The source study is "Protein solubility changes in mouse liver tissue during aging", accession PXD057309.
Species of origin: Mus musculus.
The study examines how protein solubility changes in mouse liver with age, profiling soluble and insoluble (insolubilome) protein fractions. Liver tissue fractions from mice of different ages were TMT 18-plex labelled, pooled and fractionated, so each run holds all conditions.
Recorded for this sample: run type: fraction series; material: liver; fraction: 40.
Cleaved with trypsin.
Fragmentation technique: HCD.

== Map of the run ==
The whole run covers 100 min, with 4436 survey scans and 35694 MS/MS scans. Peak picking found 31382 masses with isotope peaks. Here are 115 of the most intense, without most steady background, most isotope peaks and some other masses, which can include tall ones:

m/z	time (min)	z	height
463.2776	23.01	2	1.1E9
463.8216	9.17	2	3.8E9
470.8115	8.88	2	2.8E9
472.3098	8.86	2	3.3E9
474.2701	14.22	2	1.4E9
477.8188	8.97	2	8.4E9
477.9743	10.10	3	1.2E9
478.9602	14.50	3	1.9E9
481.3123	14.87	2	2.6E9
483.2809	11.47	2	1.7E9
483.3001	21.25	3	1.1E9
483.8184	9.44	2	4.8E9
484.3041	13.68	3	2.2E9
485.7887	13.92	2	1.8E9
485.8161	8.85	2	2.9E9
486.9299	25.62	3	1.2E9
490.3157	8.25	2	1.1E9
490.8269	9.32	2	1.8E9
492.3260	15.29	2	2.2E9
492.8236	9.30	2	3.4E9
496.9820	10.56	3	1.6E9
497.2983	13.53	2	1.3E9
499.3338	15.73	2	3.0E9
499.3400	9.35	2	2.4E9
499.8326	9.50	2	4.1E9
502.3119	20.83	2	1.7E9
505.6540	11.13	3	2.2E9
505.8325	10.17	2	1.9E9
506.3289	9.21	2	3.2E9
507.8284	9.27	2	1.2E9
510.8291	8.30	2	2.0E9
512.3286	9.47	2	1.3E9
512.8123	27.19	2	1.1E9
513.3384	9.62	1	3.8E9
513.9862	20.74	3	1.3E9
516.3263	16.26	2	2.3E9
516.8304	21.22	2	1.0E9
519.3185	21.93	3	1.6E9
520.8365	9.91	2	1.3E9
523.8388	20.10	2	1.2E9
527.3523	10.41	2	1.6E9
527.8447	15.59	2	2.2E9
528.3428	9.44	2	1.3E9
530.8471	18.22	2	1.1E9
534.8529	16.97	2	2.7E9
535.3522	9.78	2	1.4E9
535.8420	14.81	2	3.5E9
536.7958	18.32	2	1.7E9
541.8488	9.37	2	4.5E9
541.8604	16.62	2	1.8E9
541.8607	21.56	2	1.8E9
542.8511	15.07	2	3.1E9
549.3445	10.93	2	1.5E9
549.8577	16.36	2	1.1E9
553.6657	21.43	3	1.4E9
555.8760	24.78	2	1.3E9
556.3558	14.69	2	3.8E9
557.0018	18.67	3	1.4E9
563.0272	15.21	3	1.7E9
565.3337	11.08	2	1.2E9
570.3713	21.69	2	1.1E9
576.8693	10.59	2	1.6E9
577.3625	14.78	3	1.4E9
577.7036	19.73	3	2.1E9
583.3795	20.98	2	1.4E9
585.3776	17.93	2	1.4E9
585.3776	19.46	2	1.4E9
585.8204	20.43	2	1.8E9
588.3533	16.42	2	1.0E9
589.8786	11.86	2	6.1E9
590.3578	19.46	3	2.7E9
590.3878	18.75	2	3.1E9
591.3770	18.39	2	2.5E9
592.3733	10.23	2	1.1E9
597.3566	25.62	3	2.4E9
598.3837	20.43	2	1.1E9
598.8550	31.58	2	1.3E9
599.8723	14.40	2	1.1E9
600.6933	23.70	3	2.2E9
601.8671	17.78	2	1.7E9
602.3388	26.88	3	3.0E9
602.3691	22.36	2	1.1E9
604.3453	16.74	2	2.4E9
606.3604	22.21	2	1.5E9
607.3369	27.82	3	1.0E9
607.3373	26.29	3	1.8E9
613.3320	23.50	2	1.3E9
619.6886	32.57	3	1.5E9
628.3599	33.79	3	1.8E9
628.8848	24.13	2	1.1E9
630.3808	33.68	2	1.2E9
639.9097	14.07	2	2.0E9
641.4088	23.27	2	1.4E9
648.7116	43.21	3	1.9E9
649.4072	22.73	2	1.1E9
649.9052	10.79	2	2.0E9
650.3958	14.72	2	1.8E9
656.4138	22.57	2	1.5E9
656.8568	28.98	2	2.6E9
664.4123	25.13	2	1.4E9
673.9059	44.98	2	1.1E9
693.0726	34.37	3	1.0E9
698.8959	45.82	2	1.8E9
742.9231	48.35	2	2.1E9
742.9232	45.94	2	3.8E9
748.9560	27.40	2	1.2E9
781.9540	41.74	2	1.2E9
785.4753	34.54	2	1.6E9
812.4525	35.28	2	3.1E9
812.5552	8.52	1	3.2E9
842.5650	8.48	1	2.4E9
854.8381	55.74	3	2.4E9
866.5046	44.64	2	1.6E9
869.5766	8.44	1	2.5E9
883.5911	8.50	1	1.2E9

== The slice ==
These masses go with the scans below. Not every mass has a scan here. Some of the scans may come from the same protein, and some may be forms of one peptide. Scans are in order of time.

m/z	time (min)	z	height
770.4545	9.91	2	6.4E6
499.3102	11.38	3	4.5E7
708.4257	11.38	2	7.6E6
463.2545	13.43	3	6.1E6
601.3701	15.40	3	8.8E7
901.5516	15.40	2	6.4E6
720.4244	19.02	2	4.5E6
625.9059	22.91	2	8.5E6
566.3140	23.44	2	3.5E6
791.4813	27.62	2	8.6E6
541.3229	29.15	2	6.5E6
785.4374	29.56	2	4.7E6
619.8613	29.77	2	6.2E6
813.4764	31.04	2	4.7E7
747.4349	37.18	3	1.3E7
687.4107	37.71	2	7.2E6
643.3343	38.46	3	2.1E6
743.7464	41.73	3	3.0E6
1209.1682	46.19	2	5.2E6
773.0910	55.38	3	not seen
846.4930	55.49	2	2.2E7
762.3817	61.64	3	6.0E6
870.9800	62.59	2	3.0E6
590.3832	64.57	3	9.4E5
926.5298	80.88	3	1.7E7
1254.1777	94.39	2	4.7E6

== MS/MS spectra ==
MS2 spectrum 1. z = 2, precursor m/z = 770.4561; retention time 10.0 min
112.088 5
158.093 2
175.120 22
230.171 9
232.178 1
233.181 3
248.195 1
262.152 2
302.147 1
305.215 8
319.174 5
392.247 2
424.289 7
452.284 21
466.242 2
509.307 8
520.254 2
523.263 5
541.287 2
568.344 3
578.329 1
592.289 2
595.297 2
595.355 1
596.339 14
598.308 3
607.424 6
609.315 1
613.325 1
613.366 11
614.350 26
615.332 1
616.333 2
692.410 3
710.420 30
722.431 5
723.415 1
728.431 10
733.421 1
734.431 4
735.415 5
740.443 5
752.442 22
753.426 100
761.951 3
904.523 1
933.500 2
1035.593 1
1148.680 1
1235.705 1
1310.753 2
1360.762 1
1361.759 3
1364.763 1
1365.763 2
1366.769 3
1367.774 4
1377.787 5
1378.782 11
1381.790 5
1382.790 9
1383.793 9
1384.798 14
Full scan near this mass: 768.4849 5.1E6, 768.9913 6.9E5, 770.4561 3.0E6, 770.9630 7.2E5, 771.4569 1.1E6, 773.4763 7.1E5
Best match: [TMTpro]-SINNAEK[TMTpro]R
Estimated confidence: 90%
Competing matches: none close
Protein: Small ribosomal subunit protein uS8 (Rps15a, P62245)
Peak annotations:
R-NH3 immonium 112.088
y(1)-NH3+ 158.093
y(1)+ 175.120
intact tag 305.215
b(1)+ 392.247
y(2)+ 607.424
b(4)+ 733.421
prec-NH3++ 761.951
y(5)-NH3+ 904.523
b(6)+ 933.500
y(6)+ 1035.593
y(7)+ 1148.680

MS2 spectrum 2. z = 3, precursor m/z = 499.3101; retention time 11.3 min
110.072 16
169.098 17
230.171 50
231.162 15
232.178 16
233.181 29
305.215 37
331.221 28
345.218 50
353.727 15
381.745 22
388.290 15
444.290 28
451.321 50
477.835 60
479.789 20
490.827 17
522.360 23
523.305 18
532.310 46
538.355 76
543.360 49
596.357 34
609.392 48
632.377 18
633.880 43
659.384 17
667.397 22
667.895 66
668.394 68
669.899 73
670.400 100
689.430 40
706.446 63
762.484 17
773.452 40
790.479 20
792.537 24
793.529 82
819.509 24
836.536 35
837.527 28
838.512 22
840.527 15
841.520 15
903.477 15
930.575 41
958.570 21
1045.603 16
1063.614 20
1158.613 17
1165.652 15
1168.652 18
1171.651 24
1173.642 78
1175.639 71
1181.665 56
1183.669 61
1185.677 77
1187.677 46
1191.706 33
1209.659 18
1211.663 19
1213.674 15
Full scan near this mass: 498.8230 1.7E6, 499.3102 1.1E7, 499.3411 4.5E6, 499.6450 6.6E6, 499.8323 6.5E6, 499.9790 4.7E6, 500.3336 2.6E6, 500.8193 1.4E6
Best match: [TMTpro]-RVETPASK[TMTpro]
Estimated confidence: 99%
Competing matches: none close
Protein: Septin-9 (Septin9, Q80UG5)
Peak annotations:
b(1)++ 231.162
intact tag 305.215
b(3)++ 345.218
y(4)++ 353.727
y(1)+ 451.321
b(6)++ 479.789
b(7)++ 523.305
y(2)+ 538.355
b(2)-NH3+ 543.360
y(3)+ 609.392
b(3)+ 689.430
y(4)+ 706.446
a(4)+ 762.484
b(4)-NH3+ 773.452
b(4)+ 790.479
a(6)+ 930.575
b(6)+ 958.570
b(7)+ 1045.603

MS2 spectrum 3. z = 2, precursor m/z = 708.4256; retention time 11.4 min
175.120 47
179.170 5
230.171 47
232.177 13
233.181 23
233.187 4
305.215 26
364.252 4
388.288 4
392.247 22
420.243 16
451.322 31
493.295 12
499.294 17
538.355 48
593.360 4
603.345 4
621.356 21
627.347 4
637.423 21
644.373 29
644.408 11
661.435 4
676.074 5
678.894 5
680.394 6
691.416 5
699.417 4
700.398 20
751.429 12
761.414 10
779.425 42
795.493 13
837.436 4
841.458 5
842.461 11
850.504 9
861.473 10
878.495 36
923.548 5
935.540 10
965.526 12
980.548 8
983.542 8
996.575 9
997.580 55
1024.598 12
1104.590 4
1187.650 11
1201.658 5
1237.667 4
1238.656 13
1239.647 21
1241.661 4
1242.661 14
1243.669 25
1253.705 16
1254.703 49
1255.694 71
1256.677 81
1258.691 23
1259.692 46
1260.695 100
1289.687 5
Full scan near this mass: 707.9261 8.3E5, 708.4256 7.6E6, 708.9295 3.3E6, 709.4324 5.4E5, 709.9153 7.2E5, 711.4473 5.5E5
Best match: [TMTpro]-STQGRMK[TMTpro]
Estimated confidence: 40%
Competing matches: anything else - 60%
Protein: Olfactory receptor 1340 (Or13p8, Q3KPC7), if the peptide is right
Peak annotations:
intact tag 305.215
a(1)+ 364.252
b(1)+ 392.247
y(1)+ 451.322
b(2)+ 493.295
a(3)+ 593.360
b(3)-H2O+ 603.345
b(3)+ 621.356
prec-H2O++ 699.417
y(4)+ 795.493
y(5)+ 923.548
b(6)+ 965.526
y(6)+ 1024.598

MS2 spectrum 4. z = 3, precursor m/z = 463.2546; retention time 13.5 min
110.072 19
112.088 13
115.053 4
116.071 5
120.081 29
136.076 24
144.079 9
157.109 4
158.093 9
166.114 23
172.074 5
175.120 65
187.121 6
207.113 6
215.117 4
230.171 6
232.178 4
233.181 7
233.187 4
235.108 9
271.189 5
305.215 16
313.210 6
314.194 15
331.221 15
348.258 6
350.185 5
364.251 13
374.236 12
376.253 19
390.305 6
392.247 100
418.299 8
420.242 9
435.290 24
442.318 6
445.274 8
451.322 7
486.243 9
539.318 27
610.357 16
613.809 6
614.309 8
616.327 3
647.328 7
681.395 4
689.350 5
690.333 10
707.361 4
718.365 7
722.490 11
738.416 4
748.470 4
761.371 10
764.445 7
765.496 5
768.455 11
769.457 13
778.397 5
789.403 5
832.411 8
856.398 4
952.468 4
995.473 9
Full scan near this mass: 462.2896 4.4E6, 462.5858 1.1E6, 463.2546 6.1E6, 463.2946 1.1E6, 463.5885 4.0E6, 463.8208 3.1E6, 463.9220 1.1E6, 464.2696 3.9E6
Best match: [TMTpro]-AYAAGFGDRR
Estimated confidence: 99%
Competing matches: none close
Protein: Tenascin (Tnc, Q80YX1)
Peak annotations:
R-NH3 immonium 112.088
F immonium 120.081
Y immonium 136.076
y(1)-H2O+ 157.109
y(1)-NH3+ 158.093
y(2)++ 166.114
y(1)+ 175.120
int(YA-CO) 207.113
y(3)-NH3++ 215.117
int(YA) 235.108
intact tag 305.215
y(2)-H2O+ 313.210
y(2)-NH3+ 314.194
y(2)+ 331.221
a(1)+ 348.258
b(1)+ 376.253
y(4)-NH3+ 486.243
b(2)+ 539.318
b(3)+ 610.357
b(4)+ 681.395
y(6)-H2O+ 689.350
y(6)-NH3+ 690.333
y(6)+ 707.361
b(5)+ 738.416
y(7)-NH3+ 761.371
y(7)+ 778.397
y(8)-NH3+ 832.411
y(9)-NH3+ 995.473

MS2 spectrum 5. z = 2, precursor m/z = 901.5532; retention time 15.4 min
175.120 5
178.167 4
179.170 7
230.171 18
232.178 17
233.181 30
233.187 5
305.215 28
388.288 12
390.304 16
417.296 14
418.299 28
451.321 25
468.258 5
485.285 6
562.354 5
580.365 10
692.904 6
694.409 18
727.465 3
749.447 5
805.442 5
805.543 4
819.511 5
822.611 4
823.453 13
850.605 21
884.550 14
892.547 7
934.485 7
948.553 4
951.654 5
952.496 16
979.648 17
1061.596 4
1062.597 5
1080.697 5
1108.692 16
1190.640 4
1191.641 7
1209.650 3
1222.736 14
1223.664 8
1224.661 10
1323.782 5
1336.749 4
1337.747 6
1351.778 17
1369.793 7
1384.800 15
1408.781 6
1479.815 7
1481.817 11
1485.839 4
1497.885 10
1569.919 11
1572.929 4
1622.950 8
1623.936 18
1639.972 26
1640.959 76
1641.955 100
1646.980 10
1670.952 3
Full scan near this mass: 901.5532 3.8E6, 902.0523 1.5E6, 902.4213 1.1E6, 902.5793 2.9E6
Best match: [TMTpro]-LK[TMTpro]EENEK[TMTpro]
Estimated confidence: 95%
Competing matches: none close
Protein: Cingulin-like protein 1 (Cgnl1, Q6AW69) (or a close relative)
Peak annotations:
intact tag 305.215
a(1)+ 390.304
b(1)+ 418.299
y(1)+ 451.321
y(2)-H2O+ 562.354
y(2)+ 580.365
y(6)++ 692.904
y(3)+ 694.409
y(4)-H2O+ 805.442
a(2)+ 822.611
y(4)+ 823.453
b(2)+ 850.605
prec-H2O++ 892.547
y(5)-H2O+ 934.485
a(3)+ 951.654
y(5)+ 952.496
b(3)+ 979.648
a(4)+ 1080.697
b(4)+ 1108.692
b(5)+ 1222.736
a(6)+ 1323.782
b(6)+ 1351.778
y(6)+ 1384.800

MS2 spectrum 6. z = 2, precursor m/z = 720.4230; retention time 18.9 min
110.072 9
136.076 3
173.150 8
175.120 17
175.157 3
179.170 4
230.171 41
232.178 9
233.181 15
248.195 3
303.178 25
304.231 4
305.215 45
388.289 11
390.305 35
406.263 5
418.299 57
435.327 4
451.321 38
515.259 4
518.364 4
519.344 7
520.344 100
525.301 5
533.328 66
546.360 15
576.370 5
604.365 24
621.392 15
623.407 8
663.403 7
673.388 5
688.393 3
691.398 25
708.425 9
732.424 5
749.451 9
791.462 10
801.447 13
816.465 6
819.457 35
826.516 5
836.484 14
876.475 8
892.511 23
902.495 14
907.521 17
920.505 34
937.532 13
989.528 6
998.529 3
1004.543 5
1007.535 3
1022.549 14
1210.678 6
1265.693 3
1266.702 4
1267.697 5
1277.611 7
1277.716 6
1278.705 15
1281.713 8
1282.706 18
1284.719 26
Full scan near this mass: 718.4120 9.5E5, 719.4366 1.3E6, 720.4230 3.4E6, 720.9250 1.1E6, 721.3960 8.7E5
Best match: [TMTpro]-TLIGHVPDQR
Estimated confidence: 80%
Competing matches: anything else - 20%
Protein: Phosphoenolpyruvate carboxykinase [GTP], mitochondrial (Pck2, Q8BH04), if the peptide is right
Peak annotations:
H immonium 110.072
y(1)+ 175.120
y(2)+ 303.178
intact tag 305.215
b(1)+ 406.263
y(4)+ 515.259
b(2)+ 519.344
b(5)+ 826.516

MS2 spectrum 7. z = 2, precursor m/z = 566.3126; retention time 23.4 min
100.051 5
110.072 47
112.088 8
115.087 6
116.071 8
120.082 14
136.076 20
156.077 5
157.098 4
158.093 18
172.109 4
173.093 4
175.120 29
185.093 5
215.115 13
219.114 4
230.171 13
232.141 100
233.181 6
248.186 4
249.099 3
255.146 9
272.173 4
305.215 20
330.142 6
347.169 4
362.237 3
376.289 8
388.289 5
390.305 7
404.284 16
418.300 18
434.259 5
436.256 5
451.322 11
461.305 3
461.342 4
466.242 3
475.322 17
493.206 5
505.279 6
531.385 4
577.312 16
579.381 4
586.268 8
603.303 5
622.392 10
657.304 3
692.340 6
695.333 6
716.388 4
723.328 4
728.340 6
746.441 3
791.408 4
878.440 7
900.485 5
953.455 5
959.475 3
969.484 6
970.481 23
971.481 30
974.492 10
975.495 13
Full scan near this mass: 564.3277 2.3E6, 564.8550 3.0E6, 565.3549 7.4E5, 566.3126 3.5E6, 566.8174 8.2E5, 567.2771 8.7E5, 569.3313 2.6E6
Best match: [TMTpro]-VAFYDGR
Estimated confidence: 99%
Competing matches: none close
Protein: Ring finger protein 39 (Rnf39, A2RT81)
Peak annotations:
R-NH3 immonium 112.088
F immonium 120.082
Y immonium 136.076
y(1)-NH3+ 158.093
y(1)+ 175.120
y(2)-NH3+ 215.115
int(AF) 219.114
y(2)+ 232.141
intact tag 305.215
y(3)-NH3+ 330.142
y(3)+ 347.169
a(1)+ 376.289
b(1)+ 404.284
b(2)+ 475.322
y(4)-NH3+ 493.206
b(3)+ 622.392
y(5)+ 657.304
y(6)+ 728.340
b(5)+ 900.485

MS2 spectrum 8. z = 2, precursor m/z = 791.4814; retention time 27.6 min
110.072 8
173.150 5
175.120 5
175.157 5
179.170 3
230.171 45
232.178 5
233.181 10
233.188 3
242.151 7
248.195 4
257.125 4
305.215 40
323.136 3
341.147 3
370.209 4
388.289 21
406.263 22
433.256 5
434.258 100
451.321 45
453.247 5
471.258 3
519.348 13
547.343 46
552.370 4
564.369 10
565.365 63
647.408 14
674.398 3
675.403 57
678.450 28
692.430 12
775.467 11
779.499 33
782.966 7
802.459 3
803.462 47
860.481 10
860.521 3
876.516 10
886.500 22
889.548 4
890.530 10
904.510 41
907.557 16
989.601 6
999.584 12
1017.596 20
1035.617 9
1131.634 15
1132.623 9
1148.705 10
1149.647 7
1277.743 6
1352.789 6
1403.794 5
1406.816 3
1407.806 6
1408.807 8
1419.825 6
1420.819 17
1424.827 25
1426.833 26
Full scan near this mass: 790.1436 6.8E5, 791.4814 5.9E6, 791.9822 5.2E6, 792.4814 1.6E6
Best match: [TMTpro]-ELQQTINK[TMTpro]
Estimated confidence: 99%
Competing matches: none close
Protein: Kinetochore protein NDC80 homolog (Ndc80, Q9D0F1) (or a close relative)
Peak annotations:
int(LQ) 242.151
int(QQ) 257.125
intact tag 305.215
int(LQQ) 370.209
a(1)+ 406.263
b(1)+ 434.258
y(1)+ 451.321
int(LQQT) 471.258
a(2)+ 519.348
b(2)+ 547.343
y(2)+ 565.365
a(3)+ 647.408
b(3)+ 675.403
y(3)+ 678.450
a(4)+ 775.467
y(4)+ 779.499
prec-NH3++ 782.966
b(4)+ 803.462
a(5)+ 876.516
b(5)-H2O+ 886.500
y(5)-H2O+ 889.548
y(5)-NH3+ 890.530
b(5)+ 904.510
y(5)+ 907.557
a(6)+ 989.601
b(6)-H2O+ 999.584
b(6)+ 1017.596
y(6)+ 1035.617
b(7)+ 1131.634
y(7)+ 1148.705

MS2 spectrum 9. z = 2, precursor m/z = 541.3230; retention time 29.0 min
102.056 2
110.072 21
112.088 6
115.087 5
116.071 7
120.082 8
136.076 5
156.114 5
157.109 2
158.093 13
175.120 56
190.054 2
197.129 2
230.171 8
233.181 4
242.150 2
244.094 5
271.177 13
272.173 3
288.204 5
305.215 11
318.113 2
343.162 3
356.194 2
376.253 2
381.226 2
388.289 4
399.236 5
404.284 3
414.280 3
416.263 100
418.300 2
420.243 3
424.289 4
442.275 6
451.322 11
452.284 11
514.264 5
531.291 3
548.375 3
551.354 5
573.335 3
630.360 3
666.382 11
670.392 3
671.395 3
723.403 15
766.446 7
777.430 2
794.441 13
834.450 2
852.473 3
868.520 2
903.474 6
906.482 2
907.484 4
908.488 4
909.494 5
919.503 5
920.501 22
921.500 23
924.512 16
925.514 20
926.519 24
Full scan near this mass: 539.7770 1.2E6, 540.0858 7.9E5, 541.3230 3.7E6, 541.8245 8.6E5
Best match: [TMTpro]-FVDGALR
Estimated confidence: 99%
Competing matches: none close
Protein: DIS3-like exonuclease 2 (Dis3l2, Q8CI75)
Peak annotations:
R-NH3 immonium 112.088
F immonium 120.082
y(1)-H2O+ 157.109
y(1)-NH3+ 158.093
y(1)+ 175.120
int(GAL) 242.150
int(DGA) 244.094
y(2)-NH3+ 271.177
y(2)+ 288.204
intact tag 305.215
int(VDGA) 343.162
y(4)-NH3+ 399.236
y(4)+ 416.263
a(1)+ 424.289
b(1)+ 452.284
y(5)-NH3+ 514.264
y(5)+ 531.291
b(2)+ 551.354
y(6)+ 630.360
b(3)+ 666.382
b(4)+ 723.403
a(5)+ 766.446
b(5)+ 794.441

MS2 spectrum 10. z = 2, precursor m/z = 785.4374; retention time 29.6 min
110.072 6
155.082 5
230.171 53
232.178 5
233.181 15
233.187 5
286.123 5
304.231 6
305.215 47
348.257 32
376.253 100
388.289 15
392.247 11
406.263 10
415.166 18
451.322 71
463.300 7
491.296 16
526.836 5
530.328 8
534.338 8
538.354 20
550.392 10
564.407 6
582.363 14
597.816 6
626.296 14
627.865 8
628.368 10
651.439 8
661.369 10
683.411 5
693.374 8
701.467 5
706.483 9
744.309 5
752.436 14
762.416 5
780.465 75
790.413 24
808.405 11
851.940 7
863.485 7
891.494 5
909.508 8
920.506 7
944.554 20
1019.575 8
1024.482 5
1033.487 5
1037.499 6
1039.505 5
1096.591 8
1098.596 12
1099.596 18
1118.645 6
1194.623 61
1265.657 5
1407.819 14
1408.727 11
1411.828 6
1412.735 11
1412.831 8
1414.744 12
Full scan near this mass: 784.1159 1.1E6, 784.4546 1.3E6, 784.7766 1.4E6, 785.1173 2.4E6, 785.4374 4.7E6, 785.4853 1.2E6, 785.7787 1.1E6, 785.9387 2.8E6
Best match: [TMTpro]-APGMEPTMK[TMTpro]
Estimated confidence: 99%
Competing matches: none close
Protein: CCR4-NOT transcription complex subunit 2 (Cnot2, Q8C5L3)
Peak annotations:
int(PG) 155.082
int(PGM) 286.123
intact tag 305.215
a(1)+ 348.257
b(1)+ 376.253
int(PGME) 415.166
y(1)+ 451.322
b(3)+ 530.328
y(2)+ 582.363
y(8)++ 597.816
b(4)+ 661.369
y(3)+ 683.411
a(5)+ 762.416
y(4)+ 780.465
b(5)+ 790.413
y(5)-H2O+ 891.494
y(5)+ 909.508
y(8)+ 1194.623

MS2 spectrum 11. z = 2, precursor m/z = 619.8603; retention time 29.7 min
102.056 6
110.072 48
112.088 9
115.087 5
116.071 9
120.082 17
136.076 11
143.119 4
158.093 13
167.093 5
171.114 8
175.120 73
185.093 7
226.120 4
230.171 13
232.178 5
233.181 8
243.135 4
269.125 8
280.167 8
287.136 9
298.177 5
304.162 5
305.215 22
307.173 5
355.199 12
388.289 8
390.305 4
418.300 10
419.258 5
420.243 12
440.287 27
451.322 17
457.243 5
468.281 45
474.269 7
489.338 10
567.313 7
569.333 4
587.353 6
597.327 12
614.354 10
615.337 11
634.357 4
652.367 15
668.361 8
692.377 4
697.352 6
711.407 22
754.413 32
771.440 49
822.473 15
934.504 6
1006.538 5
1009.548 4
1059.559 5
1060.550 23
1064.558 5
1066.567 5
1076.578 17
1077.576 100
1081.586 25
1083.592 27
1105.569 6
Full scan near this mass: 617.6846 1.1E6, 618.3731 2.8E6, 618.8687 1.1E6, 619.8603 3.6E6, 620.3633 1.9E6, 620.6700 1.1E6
Best match: [TMTpro]-YPSLGLER
Estimated confidence: 99%
Competing matches: none close
Protein: Heterochromatin protein 1-binding protein 3 (Hp1bp3, Q3TEA8)
Peak annotations:
E immonium 102.056
R-NH3 immonium 112.088
Y immonium 136.076
y(1)-NH3+ 158.093
y(1)+ 175.120
int(PSL-H2O) 280.167
y(2)-NH3+ 287.136
int(PSL) 298.177
y(2)+ 304.162
intact tag 305.215
int(PSLG) 355.199
a(1)+ 440.287
y(4)-NH3+ 457.243
b(1)+ 468.281
y(4)+ 474.269
y(5)+ 587.353
int(PSLGLE) 597.327
b(3)-H2O+ 634.357
b(3)+ 652.367
y(7)-NH3+ 754.413
y(7)+ 771.440
b(5)+ 822.473

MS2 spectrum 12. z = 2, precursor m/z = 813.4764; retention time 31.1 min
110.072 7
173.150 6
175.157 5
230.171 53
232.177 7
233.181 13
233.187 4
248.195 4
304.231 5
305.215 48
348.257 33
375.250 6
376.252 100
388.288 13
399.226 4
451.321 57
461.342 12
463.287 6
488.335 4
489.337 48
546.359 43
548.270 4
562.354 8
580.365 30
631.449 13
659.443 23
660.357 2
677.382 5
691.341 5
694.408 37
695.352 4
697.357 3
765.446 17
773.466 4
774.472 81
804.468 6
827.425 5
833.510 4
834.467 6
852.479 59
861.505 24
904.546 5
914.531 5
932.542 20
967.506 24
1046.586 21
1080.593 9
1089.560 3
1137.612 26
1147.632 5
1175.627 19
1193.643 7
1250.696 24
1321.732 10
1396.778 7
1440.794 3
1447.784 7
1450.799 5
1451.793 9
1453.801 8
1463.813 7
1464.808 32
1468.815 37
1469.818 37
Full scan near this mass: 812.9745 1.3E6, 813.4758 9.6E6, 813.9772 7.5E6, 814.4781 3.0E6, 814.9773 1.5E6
Best match: [TMTpro]-ALGLDSANEK[TMTpro]
Estimated confidence: 99%
Competing matches: none close
Protein: Peptidyl-prolyl cis-trans isomerase FKBP5 (Fkbp5, Q64378)
Peak annotations:
intact tag 305.215
a(1)+ 348.257
b(1)+ 376.252
int(LGLD) 399.226
y(1)+ 451.321
a(2)+ 461.342
b(2)+ 489.337
b(3)+ 546.359
y(2)-H2O+ 562.354
y(2)+ 580.365
a(4)+ 631.449
b(4)+ 659.443
y(3)-NH3+ 677.382
y(3)+ 694.408
y(4)+ 765.446
b(5)+ 774.472
prec-H2O++ 804.468
a(6)+ 833.510
y(5)-H2O+ 834.467
y(5)+ 852.479
b(6)+ 861.505
a(7)+ 904.546
b(7)-H2O+ 914.531
b(7)+ 932.542
y(6)+ 967.506
b(8)+ 1046.586
y(7)+ 1080.593
y(8)+ 1137.612
a(9)+ 1147.632
b(9)+ 1175.627
y(9)+ 1250.696

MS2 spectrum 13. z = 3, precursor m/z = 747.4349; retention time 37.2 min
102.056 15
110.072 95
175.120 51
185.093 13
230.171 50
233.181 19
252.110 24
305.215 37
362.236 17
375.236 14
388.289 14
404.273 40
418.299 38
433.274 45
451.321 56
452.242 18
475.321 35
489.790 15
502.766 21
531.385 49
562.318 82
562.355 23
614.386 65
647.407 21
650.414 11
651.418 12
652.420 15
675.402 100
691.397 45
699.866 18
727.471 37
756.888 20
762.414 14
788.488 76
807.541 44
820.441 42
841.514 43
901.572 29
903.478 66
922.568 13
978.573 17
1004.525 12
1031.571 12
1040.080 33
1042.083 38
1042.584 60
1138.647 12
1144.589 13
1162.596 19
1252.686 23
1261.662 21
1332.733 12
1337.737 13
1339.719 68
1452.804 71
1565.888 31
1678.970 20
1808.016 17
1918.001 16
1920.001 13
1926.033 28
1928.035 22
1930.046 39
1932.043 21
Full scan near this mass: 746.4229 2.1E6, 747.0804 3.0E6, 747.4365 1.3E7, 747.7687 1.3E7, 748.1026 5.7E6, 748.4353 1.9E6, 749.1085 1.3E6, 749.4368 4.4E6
Best match: [TMTpro]-QELILSNSEDK[TMTpro]SIR
Estimated confidence: 99%
Competing matches: none close
Protein: Coatomer subunit alpha (Copa, Q8CIE6)
Peak annotations:
E immonium 102.056
y(1)+ 175.120
intact tag 305.215
y(3)+ 375.236
y(4)++ 404.273
b(1)+ 433.274
b(2)+ 562.318
a(3)+ 647.407
b(3)+ 675.402
b(4)+ 788.488
y(4)+ 807.541
b(5)+ 901.572
y(5)+ 922.568
y(7)+ 1138.647
y(8)+ 1252.686
y(9)+ 1339.719
y(10)+ 1452.804
y(11)+ 1565.888
y(12)+ 1678.970
y(13)+ 1808.016

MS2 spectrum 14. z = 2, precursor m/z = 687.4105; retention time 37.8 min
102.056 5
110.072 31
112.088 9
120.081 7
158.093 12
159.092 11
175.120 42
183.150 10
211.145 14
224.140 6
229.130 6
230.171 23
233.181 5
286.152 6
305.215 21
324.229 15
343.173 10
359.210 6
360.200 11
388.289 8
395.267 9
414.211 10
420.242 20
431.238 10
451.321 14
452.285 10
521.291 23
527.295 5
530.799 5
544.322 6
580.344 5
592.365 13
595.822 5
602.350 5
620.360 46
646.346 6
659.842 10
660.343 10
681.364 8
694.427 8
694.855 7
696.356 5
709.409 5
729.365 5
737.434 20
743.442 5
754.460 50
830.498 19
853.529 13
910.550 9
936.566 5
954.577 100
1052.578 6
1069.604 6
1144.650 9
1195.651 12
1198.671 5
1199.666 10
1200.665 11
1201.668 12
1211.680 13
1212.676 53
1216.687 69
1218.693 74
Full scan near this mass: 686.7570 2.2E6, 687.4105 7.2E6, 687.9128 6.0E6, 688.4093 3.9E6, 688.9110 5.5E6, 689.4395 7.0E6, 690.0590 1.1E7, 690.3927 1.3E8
Best match: [TMTpro]-DTVPLLAGGAR
Estimated confidence: 99%
Competing matches: none close
Protein: Phosphoenolpyruvate carboxykinase [GTP], mitochondrial (Pck2, Q8BH04)
Peak annotations:
R-NH3 immonium 112.088
y(1)-NH3+ 158.093
y(1)+ 175.120
int(PL-CO) 183.150
int(PL) 211.145
y(2)-NH3+ 229.130
y(3)-NH3+ 286.152
intact tag 305.215
int(PLL) 324.229
y(4)-NH3+ 343.173
y(4)+ 360.200
int(PLLA) 395.267
y(5)-NH3+ 414.211
b(1)+ 420.242
y(5)+ 431.238
b(2)+ 521.291
y(6)-NH3+ 527.295
y(6)+ 544.322
a(3)+ 592.365
b(3)-H2O+ 602.350
b(3)+ 620.360
y(8)-NH3+ 737.434
y(8)+ 754.460
b(5)+ 830.498
y(9)+ 853.529
y(10)-H2O+ 936.566
y(10)+ 954.577

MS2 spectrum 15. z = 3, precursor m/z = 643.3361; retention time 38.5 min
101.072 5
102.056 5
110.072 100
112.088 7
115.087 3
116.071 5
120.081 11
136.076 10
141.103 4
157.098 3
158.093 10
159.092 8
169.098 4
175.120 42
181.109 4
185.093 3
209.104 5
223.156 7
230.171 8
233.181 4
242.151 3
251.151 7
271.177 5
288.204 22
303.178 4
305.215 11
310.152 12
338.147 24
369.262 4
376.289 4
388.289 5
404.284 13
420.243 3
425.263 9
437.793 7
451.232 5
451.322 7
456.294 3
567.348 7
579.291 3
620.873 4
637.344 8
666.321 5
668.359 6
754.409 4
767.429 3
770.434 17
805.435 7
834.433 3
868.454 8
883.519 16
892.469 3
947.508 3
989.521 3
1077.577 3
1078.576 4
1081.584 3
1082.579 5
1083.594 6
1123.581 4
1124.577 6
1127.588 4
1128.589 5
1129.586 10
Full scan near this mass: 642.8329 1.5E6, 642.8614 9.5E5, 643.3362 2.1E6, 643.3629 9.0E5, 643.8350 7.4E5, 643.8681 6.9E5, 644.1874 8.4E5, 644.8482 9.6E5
Best match: [TMTpro]-VYWDAPSPAPDHIR
Estimated confidence: 90%
Competing matches: none close
Protein: Ferric-chelate reductase 1 (FRRS1, Q8K385)
Peak annotations:
H immonium 110.072
R-NH3 immonium 112.088
Y immonium 136.076
int(AP-CO) 141.103
int(PS-CO) 157.098
y(1)-NH3+ 158.093
W immonium 159.092
int(AP) 169.098
y(1)+ 175.120
int(PS) 185.093
int(HI-CO) 223.156
int(HI) 251.151
y(2)-NH3+ 271.177
y(2)+ 288.204
intact tag 305.215
a(1)+ 376.289
b(1)+ 404.284
y(3)+ 425.263
b(2)+ 567.348
y(11)-H2O++ 579.291
y(5)+ 637.344
y(7)+ 805.435
b(4)+ 868.454
y(8)+ 892.469
y(9)+ 989.521
b(7)+ 1123.581

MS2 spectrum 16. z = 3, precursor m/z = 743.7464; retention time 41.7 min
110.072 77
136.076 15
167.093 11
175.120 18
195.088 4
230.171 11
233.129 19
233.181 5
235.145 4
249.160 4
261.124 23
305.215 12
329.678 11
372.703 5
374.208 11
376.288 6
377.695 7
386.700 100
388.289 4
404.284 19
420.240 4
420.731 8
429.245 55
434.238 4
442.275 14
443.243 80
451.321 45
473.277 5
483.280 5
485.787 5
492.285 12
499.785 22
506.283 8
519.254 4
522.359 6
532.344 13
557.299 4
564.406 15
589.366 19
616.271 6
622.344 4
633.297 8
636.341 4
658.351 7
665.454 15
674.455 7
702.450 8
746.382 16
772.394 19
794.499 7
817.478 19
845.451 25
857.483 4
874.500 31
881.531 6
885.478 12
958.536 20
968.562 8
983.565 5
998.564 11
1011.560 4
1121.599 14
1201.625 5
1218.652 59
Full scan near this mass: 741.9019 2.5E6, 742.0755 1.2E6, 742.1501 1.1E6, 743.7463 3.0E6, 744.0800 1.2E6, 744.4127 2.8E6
Best match: [TMTpro]-VQGIDGHPYIVLNNTER
Estimated confidence: 90%
Competing matches: none close
Protein: Cingulin-like protein 1 (Cgnl1, Q6AW69)
Peak annotations:
H immonium 110.072
Y immonium 136.076
y(1)+ 175.120
intact tag 305.215
int(PYI) 374.208
a(1)+ 376.288
b(1)+ 404.284
int(PYIV) 473.277
b(7)++ 506.283
y(4)+ 519.254
b(2)+ 532.344
b(3)+ 589.366
y(5)-NH3+ 616.271
y(5)+ 633.297
b(9)++ 636.341
a(4)+ 674.455
b(4)+ 702.450
y(6)+ 746.382
b(5)+ 817.478
y(7)+ 845.451
b(6)+ 874.500
y(8)+ 958.536
a(7)+ 983.565
b(7)+ 1011.560
y(9)+ 1121.599
y(10)-NH3+ 1201.625
y(10)+ 1218.652

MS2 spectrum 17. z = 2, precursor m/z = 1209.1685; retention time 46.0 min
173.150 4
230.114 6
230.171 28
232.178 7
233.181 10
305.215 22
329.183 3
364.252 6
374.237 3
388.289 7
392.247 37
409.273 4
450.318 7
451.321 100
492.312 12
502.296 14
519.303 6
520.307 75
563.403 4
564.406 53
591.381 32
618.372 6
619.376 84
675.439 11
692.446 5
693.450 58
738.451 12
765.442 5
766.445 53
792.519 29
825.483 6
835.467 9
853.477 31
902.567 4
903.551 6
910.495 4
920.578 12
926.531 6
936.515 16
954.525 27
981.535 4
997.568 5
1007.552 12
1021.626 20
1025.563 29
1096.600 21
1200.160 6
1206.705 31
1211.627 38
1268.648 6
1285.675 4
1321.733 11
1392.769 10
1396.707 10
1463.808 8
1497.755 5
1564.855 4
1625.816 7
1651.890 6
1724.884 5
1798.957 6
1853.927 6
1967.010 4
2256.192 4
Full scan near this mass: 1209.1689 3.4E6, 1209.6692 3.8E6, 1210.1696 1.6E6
Best match: [TMTpro]-SQVFSTAADGQTQVEIK[TMTpro]
Estimated confidence: 99%
Competing matches: none close
Protein: Stress-70 protein, mitochondrial (Hspa9, P38647)
Peak annotations:
int(QT) 230.114
intact tag 305.215
int(TQV) 329.183
a(1)+ 364.252
b(1)+ 392.247
y(1)+ 451.321
a(2)+ 492.312
b(2)-H2O+ 502.296
b(2)+ 520.307
y(2)+ 564.406
a(3)+ 591.381
b(3)+ 619.376
y(3)-H2O+ 675.439
y(3)+ 693.450
a(4)+ 738.451
b(4)+ 766.445
y(4)+ 792.519
a(5)+ 825.483
b(5)-H2O+ 835.467
b(5)+ 853.477
y(5)-H2O+ 902.567
y(5)-NH3+ 903.551
y(5)+ 920.578
a(6)+ 926.531
b(6)-H2O+ 936.515
b(6)+ 954.525
a(7)+ 997.568
b(7)-H2O+ 1007.552
y(6)+ 1021.626
b(7)+ 1025.563
b(8)+ 1096.600
prec-H2O++ 1200.160
y(8)+ 1206.705
b(9)+ 1211.627
b(10)+ 1268.648
y(9)+ 1321.733
y(10)+ 1392.769
b(11)+ 1396.707
y(11)+ 1463.808
b(12)+ 1497.755
y(12)+ 1564.855
b(13)+ 1625.816
y(13)+ 1651.890
b(14)+ 1724.884
y(14)+ 1798.957
b(15)+ 1853.927
b(16)+ 1967.010

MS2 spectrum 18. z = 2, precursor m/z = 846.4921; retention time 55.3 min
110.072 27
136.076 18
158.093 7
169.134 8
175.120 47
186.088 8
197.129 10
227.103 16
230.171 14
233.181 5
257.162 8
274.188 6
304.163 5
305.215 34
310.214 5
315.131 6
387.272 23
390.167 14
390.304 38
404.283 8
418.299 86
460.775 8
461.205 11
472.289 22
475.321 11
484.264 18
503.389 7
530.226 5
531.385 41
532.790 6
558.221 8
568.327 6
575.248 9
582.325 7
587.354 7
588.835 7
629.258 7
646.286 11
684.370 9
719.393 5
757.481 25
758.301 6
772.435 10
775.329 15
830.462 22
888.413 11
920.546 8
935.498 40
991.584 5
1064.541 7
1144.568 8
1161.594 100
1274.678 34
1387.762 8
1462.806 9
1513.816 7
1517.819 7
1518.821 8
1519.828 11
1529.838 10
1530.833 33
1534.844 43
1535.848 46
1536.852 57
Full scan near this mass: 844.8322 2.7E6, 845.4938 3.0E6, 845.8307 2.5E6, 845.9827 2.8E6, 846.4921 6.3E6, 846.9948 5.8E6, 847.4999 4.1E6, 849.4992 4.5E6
Best match: [TMTpro]-LLPEYANAEIVR
Estimated confidence: 99%
Competing matches: none close
Protein: MYG1 exonuclease (Myg1, Q9JK81)
Peak annotations:
Y immonium 136.076
y(1)-NH3+ 158.093
y(1)+ 175.120
int(AN) 186.088
int(PE) 227.103
y(2)-NH3+ 257.162
y(2)+ 274.188
intact tag 305.215
int(NAE) 315.131
y(3)+ 387.272
int(PEY) 390.167
a(1)+ 390.304
b(1)+ 418.299
int(PEYA) 461.205
a(2)+ 503.389
b(2)+ 531.385
int(PEYAN) 575.248
y(5)+ 587.354
int(PEYANA) 646.286
y(6)-NH3+ 684.370
b(4)+ 757.481
y(7)+ 772.435
b(5)+ 920.546
y(8)+ 935.498
b(6)+ 991.584
y(9)+ 1064.541
y(10)-NH3+ 1144.568
y(10)+ 1161.594
y(11)+ 1274.678

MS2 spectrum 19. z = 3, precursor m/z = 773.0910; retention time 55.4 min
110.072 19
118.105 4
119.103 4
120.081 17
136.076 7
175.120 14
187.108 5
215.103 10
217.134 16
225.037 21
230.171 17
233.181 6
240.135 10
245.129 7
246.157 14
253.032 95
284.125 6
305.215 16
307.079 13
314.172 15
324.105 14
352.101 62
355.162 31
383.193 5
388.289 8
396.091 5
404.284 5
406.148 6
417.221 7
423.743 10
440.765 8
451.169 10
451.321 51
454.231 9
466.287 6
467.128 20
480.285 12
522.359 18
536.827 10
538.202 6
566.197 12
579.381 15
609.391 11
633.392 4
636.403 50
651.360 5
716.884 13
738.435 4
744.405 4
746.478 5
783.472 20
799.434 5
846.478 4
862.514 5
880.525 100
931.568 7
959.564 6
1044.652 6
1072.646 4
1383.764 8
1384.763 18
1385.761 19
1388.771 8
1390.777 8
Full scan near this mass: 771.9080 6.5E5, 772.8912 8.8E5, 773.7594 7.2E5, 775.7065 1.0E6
Best match: [TMTpro]-RGEAQLLMNDFESAK[TMTpro]
Estimated confidence: 99%
Competing matches: none close
Protein: Peptidyl-prolyl cis-trans isomerase FKBP5 (Fkbp5, Q64378)
Peak annotations:
F immonium 120.081
intact tag 305.215
b(5)++ 423.743
y(1)+ 451.321
b(6)++ 480.285
y(2)+ 522.359
b(7)++ 536.827
y(3)+ 609.391
b(10)++ 716.884
y(4)+ 738.435
b(5)+ 846.478
a(6)+ 931.568
b(6)+ 959.564
a(7)+ 1044.652
b(7)+ 1072.646

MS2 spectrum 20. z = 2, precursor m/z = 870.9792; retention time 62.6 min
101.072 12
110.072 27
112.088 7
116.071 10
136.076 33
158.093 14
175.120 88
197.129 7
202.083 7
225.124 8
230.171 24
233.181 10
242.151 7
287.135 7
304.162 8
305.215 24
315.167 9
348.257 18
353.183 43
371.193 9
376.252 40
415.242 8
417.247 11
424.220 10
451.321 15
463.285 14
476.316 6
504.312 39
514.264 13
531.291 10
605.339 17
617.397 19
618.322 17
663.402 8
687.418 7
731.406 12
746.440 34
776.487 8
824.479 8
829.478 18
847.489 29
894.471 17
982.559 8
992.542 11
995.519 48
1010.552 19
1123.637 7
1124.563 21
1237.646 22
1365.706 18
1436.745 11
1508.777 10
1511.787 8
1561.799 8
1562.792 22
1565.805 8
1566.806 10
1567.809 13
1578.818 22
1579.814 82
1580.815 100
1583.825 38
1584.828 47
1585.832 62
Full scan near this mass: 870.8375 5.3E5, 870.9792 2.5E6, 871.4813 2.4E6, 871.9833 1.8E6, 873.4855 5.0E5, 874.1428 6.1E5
Best match: [TMTpro]-AQLETYISNLER
Estimated confidence: 99%
Competing matches: none close
Protein: Polypeptide N-acetylgalactosaminyltransferase 4 (Galnt4, O08832)
Peak annotations:
Q immonium 101.072
R-NH3 immonium 112.088
Y immonium 136.076
y(1)-NH3+ 158.093
y(1)+ 175.120
int(SN) 202.083
int(QL) 242.151
y(2)-NH3+ 287.135
y(2)+ 304.162
intact tag 305.215
int(ISN) 315.167
a(1)+ 348.257
int(QLE-H2O) 353.183
int(QLE) 371.193
b(1)+ 376.252
y(3)+ 417.247
a(2)+ 476.316
b(2)+ 504.312
y(4)-NH3+ 514.264
y(4)+ 531.291
b(3)+ 617.397
y(5)+ 618.322
y(6)+ 731.406
b(4)+ 746.440
b(5)-H2O+ 829.478
b(5)+ 847.489
y(7)+ 894.471
a(6)+ 982.559
b(6)-H2O+ 992.542
y(8)+ 995.519
b(6)+ 1010.552
b(7)+ 1123.637
y(9)+ 1124.563
y(10)+ 1237.646
y(11)+ 1365.706

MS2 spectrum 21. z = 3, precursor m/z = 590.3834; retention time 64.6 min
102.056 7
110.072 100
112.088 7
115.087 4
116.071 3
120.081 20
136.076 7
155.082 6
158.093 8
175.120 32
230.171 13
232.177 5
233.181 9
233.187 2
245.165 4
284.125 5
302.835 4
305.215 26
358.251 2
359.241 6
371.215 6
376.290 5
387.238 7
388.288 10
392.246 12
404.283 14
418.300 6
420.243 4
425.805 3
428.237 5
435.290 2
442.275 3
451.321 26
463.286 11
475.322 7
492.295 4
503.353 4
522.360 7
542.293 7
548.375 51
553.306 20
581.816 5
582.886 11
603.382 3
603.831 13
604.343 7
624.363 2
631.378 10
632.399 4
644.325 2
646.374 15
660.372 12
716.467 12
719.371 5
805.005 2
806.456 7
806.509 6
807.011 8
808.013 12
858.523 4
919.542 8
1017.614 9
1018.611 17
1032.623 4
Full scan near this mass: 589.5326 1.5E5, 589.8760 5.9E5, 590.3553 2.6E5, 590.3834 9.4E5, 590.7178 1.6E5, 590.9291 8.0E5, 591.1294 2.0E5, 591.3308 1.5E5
Best match: [TMTpro]-K[TMTpro]IISNLFLGR
Estimated confidence: 90%
Competing matches: none close
Protein: Unconventional myosin-XVIIIa (Myo18a, Q9JMH9)
Peak annotations:
R-NH3 immonium 112.088
F immonium 120.081
y(1)-NH3+ 158.093
y(1)+ 175.120
intact tag 305.215
b(2)++ 425.805
y(4)+ 492.295
b(5)++ 582.886
y(7)+ 806.456
y(8)+ 919.542
y(9)+ 1032.623

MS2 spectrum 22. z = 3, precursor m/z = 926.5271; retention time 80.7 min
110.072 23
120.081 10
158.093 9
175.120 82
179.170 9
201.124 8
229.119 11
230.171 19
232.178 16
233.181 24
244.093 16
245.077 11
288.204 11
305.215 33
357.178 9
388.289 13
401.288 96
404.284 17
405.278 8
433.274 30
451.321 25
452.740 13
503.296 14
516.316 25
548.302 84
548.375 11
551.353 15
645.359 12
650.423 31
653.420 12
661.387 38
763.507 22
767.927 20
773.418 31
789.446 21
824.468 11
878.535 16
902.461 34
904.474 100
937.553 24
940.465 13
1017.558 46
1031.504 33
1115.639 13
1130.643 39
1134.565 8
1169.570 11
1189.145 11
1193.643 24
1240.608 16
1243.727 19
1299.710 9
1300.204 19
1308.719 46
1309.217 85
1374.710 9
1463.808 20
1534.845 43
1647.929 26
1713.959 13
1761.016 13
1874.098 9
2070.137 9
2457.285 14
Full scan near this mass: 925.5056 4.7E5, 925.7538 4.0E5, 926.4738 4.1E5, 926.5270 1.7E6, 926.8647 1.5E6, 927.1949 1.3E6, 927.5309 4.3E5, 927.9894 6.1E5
Best match: [TMTpro]-QDLQDLLIAK[TMTpro]EEQEDLLR
Estimated confidence: 99%
Competing matches: none close
Protein: Cingulin-like protein 1 (Cgnl1, Q6AW69)
Peak annotations:
y(1)-NH3+ 158.093
y(1)+ 175.120
int(DL-CO) 201.124
int(DL) 229.119
int(QD) 244.093
int(ED) 245.077
y(2)+ 288.204
intact tag 305.215
int(DLQ) 357.178
y(3)+ 401.288
a(1)+ 405.278
b(1)+ 433.274
y(4)+ 516.316
b(2)+ 548.302
y(5)+ 645.359
b(3)+ 661.387
y(10)++ 767.927
y(6)+ 773.418
b(4)+ 789.446
y(11)++ 824.468
y(7)+ 902.461
b(5)+ 904.474
y(13)++ 937.553
b(6)+ 1017.558
y(8)+ 1031.504
y(16)++ 1115.639
b(7)+ 1130.643
b(15)++ 1189.145
b(8)+ 1243.727
y(9)+ 1463.808
y(10)+ 1534.845
y(11)+ 1647.929
y(12)+ 1761.016
y(13)+ 1874.098

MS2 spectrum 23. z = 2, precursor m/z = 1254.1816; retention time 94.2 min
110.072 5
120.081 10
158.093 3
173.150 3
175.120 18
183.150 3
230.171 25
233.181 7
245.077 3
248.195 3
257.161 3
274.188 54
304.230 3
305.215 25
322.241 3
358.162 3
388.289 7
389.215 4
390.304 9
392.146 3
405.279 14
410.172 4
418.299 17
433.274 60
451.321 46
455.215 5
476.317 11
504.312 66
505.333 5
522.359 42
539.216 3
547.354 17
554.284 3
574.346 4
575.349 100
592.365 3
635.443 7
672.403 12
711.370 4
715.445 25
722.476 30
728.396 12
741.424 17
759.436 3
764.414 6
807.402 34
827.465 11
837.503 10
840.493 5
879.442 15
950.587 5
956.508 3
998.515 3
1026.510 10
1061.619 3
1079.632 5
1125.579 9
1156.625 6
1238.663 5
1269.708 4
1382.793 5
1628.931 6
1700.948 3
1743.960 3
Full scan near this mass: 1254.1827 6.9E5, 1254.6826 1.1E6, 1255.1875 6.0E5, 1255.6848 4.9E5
Best match: [TMTpro]-LSSGDDFVLLSLEVPLEDVR
Estimated confidence: 90%
Competing matches: none close
Protein: Complement C4-B (C4b, P01029) (or a close relative)
Peak annotations:
F immonium 120.081
y(1)-NH3+ 158.093
y(1)+ 175.120
y(2)-NH3+ 257.161
y(2)+ 274.188
intact tag 305.215
int(LED) 358.162
y(3)+ 389.215
a(1)+ 390.304
b(1)+ 418.299
int(PLED) 455.215
b(2)+ 505.333
int(PLEDV) 554.284
b(3)+ 592.365
y(6)-NH3+ 711.370
y(6)+ 728.396
b(5)+ 764.414
y(7)+ 827.465
b(6)+ 879.442
y(8)+ 956.508
a(7)+ 998.515
b(7)+ 1026.510
b(8)+ 1125.579
y(10)+ 1156.625
b(9)+ 1238.663
y(11)+ 1269.708
y(12)+ 1382.793
y(14)+ 1628.931
y(15)+ 1743.960

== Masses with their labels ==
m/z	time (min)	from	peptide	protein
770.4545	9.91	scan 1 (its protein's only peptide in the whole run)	[TMTpro]-SINNAEK[TMTpro]R	Rps15a (rests on one peptide)
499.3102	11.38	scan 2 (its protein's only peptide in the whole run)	[TMTpro]-RVETPASK[TMTpro]	Septin9 (rests on one peptide)
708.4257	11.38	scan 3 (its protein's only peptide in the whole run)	[TMTpro]-STQGRMK[TMTpro] (only a guess)	Or13p8, if the peptide is right (rests on one peptide)
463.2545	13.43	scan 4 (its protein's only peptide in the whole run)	[TMTpro]-AYAAGFGDRR	Tnc (rests on one peptide)
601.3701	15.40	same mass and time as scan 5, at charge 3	[TMTpro]-LK[TMTpro]EENEK[TMTpro]	Cgnl1 (or a close relative)
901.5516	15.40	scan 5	[TMTpro]-LK[TMTpro]EENEK[TMTpro]	Cgnl1 (or a close relative)
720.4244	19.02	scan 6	[TMTpro]-TLIGHVPDQR (uncertain)	Pck2, if the peptide is right
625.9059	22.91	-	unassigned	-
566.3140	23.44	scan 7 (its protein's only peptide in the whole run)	[TMTpro]-VAFYDGR	Rnf39 (rests on one peptide)
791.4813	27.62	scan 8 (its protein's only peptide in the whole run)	[TMTpro]-ELQQTINK[TMTpro]	Ndc80 (or a close relative) (rests on one peptide)
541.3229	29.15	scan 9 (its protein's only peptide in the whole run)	[TMTpro]-FVDGALR	Dis3l2 (rests on one peptide)
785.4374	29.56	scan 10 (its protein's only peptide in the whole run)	[TMTpro]-APGMEPTMK[TMTpro]	Cnot2 (rests on one peptide)
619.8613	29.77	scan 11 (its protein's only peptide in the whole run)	[TMTpro]-YPSLGLER	Hp1bp3 (rests on one peptide)
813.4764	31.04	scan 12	[TMTpro]-ALGLDSANEK[TMTpro]	Fkbp5
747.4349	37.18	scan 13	[TMTpro]-QELILSNSEDK[TMTpro]SIR	Copa
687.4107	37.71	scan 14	[TMTpro]-DTVPLLAGGAR	Pck2
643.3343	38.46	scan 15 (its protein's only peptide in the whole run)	[TMTpro]-VYWDAPSPAPDHIR	FRRS1 (rests on one peptide)
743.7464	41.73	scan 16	[TMTpro]-VQGIDGHPYIVLNNTER	Cgnl1
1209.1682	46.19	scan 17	[TMTpro]-SQVFSTAADGQTQVEIK[TMTpro]	Hspa9
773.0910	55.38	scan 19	[TMTpro]-RGEAQLLMNDFESAK[TMTpro]	Fkbp5
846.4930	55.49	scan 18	[TMTpro]-LLPEYANAEIVR	Myg1
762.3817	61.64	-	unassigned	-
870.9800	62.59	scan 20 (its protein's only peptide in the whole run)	[TMTpro]-AQLETYISNLER	Galnt4 (rests on one peptide)
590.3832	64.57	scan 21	[TMTpro]-K[TMTpro]IISNLFLGR	Myo18a
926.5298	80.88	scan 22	[TMTpro]-QDLQDLLIAK[TMTpro]EEQEDLLR	Cgnl1
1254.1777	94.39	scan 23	[TMTpro]-LSSGDDFVLLSLEVPLEDVR	C4b (or a close relative)

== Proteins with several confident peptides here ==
- Scans 5, 16 and 22: 3 peptides of Cingulin-like protein 1 (Cgnl1, Q6AW69). These scans cover residues 46-62, 733-750 and 823-829 of its 1297 residues. 1 of the peptides could also come from a close relative.
- Scans 12 and 19: 2 peptides of Peptidyl-prolyl cis-trans isomerase FKBP5 (Fkbp5, Q64378). These scans cover residues 343-352 and 357-371 of its 456 residues.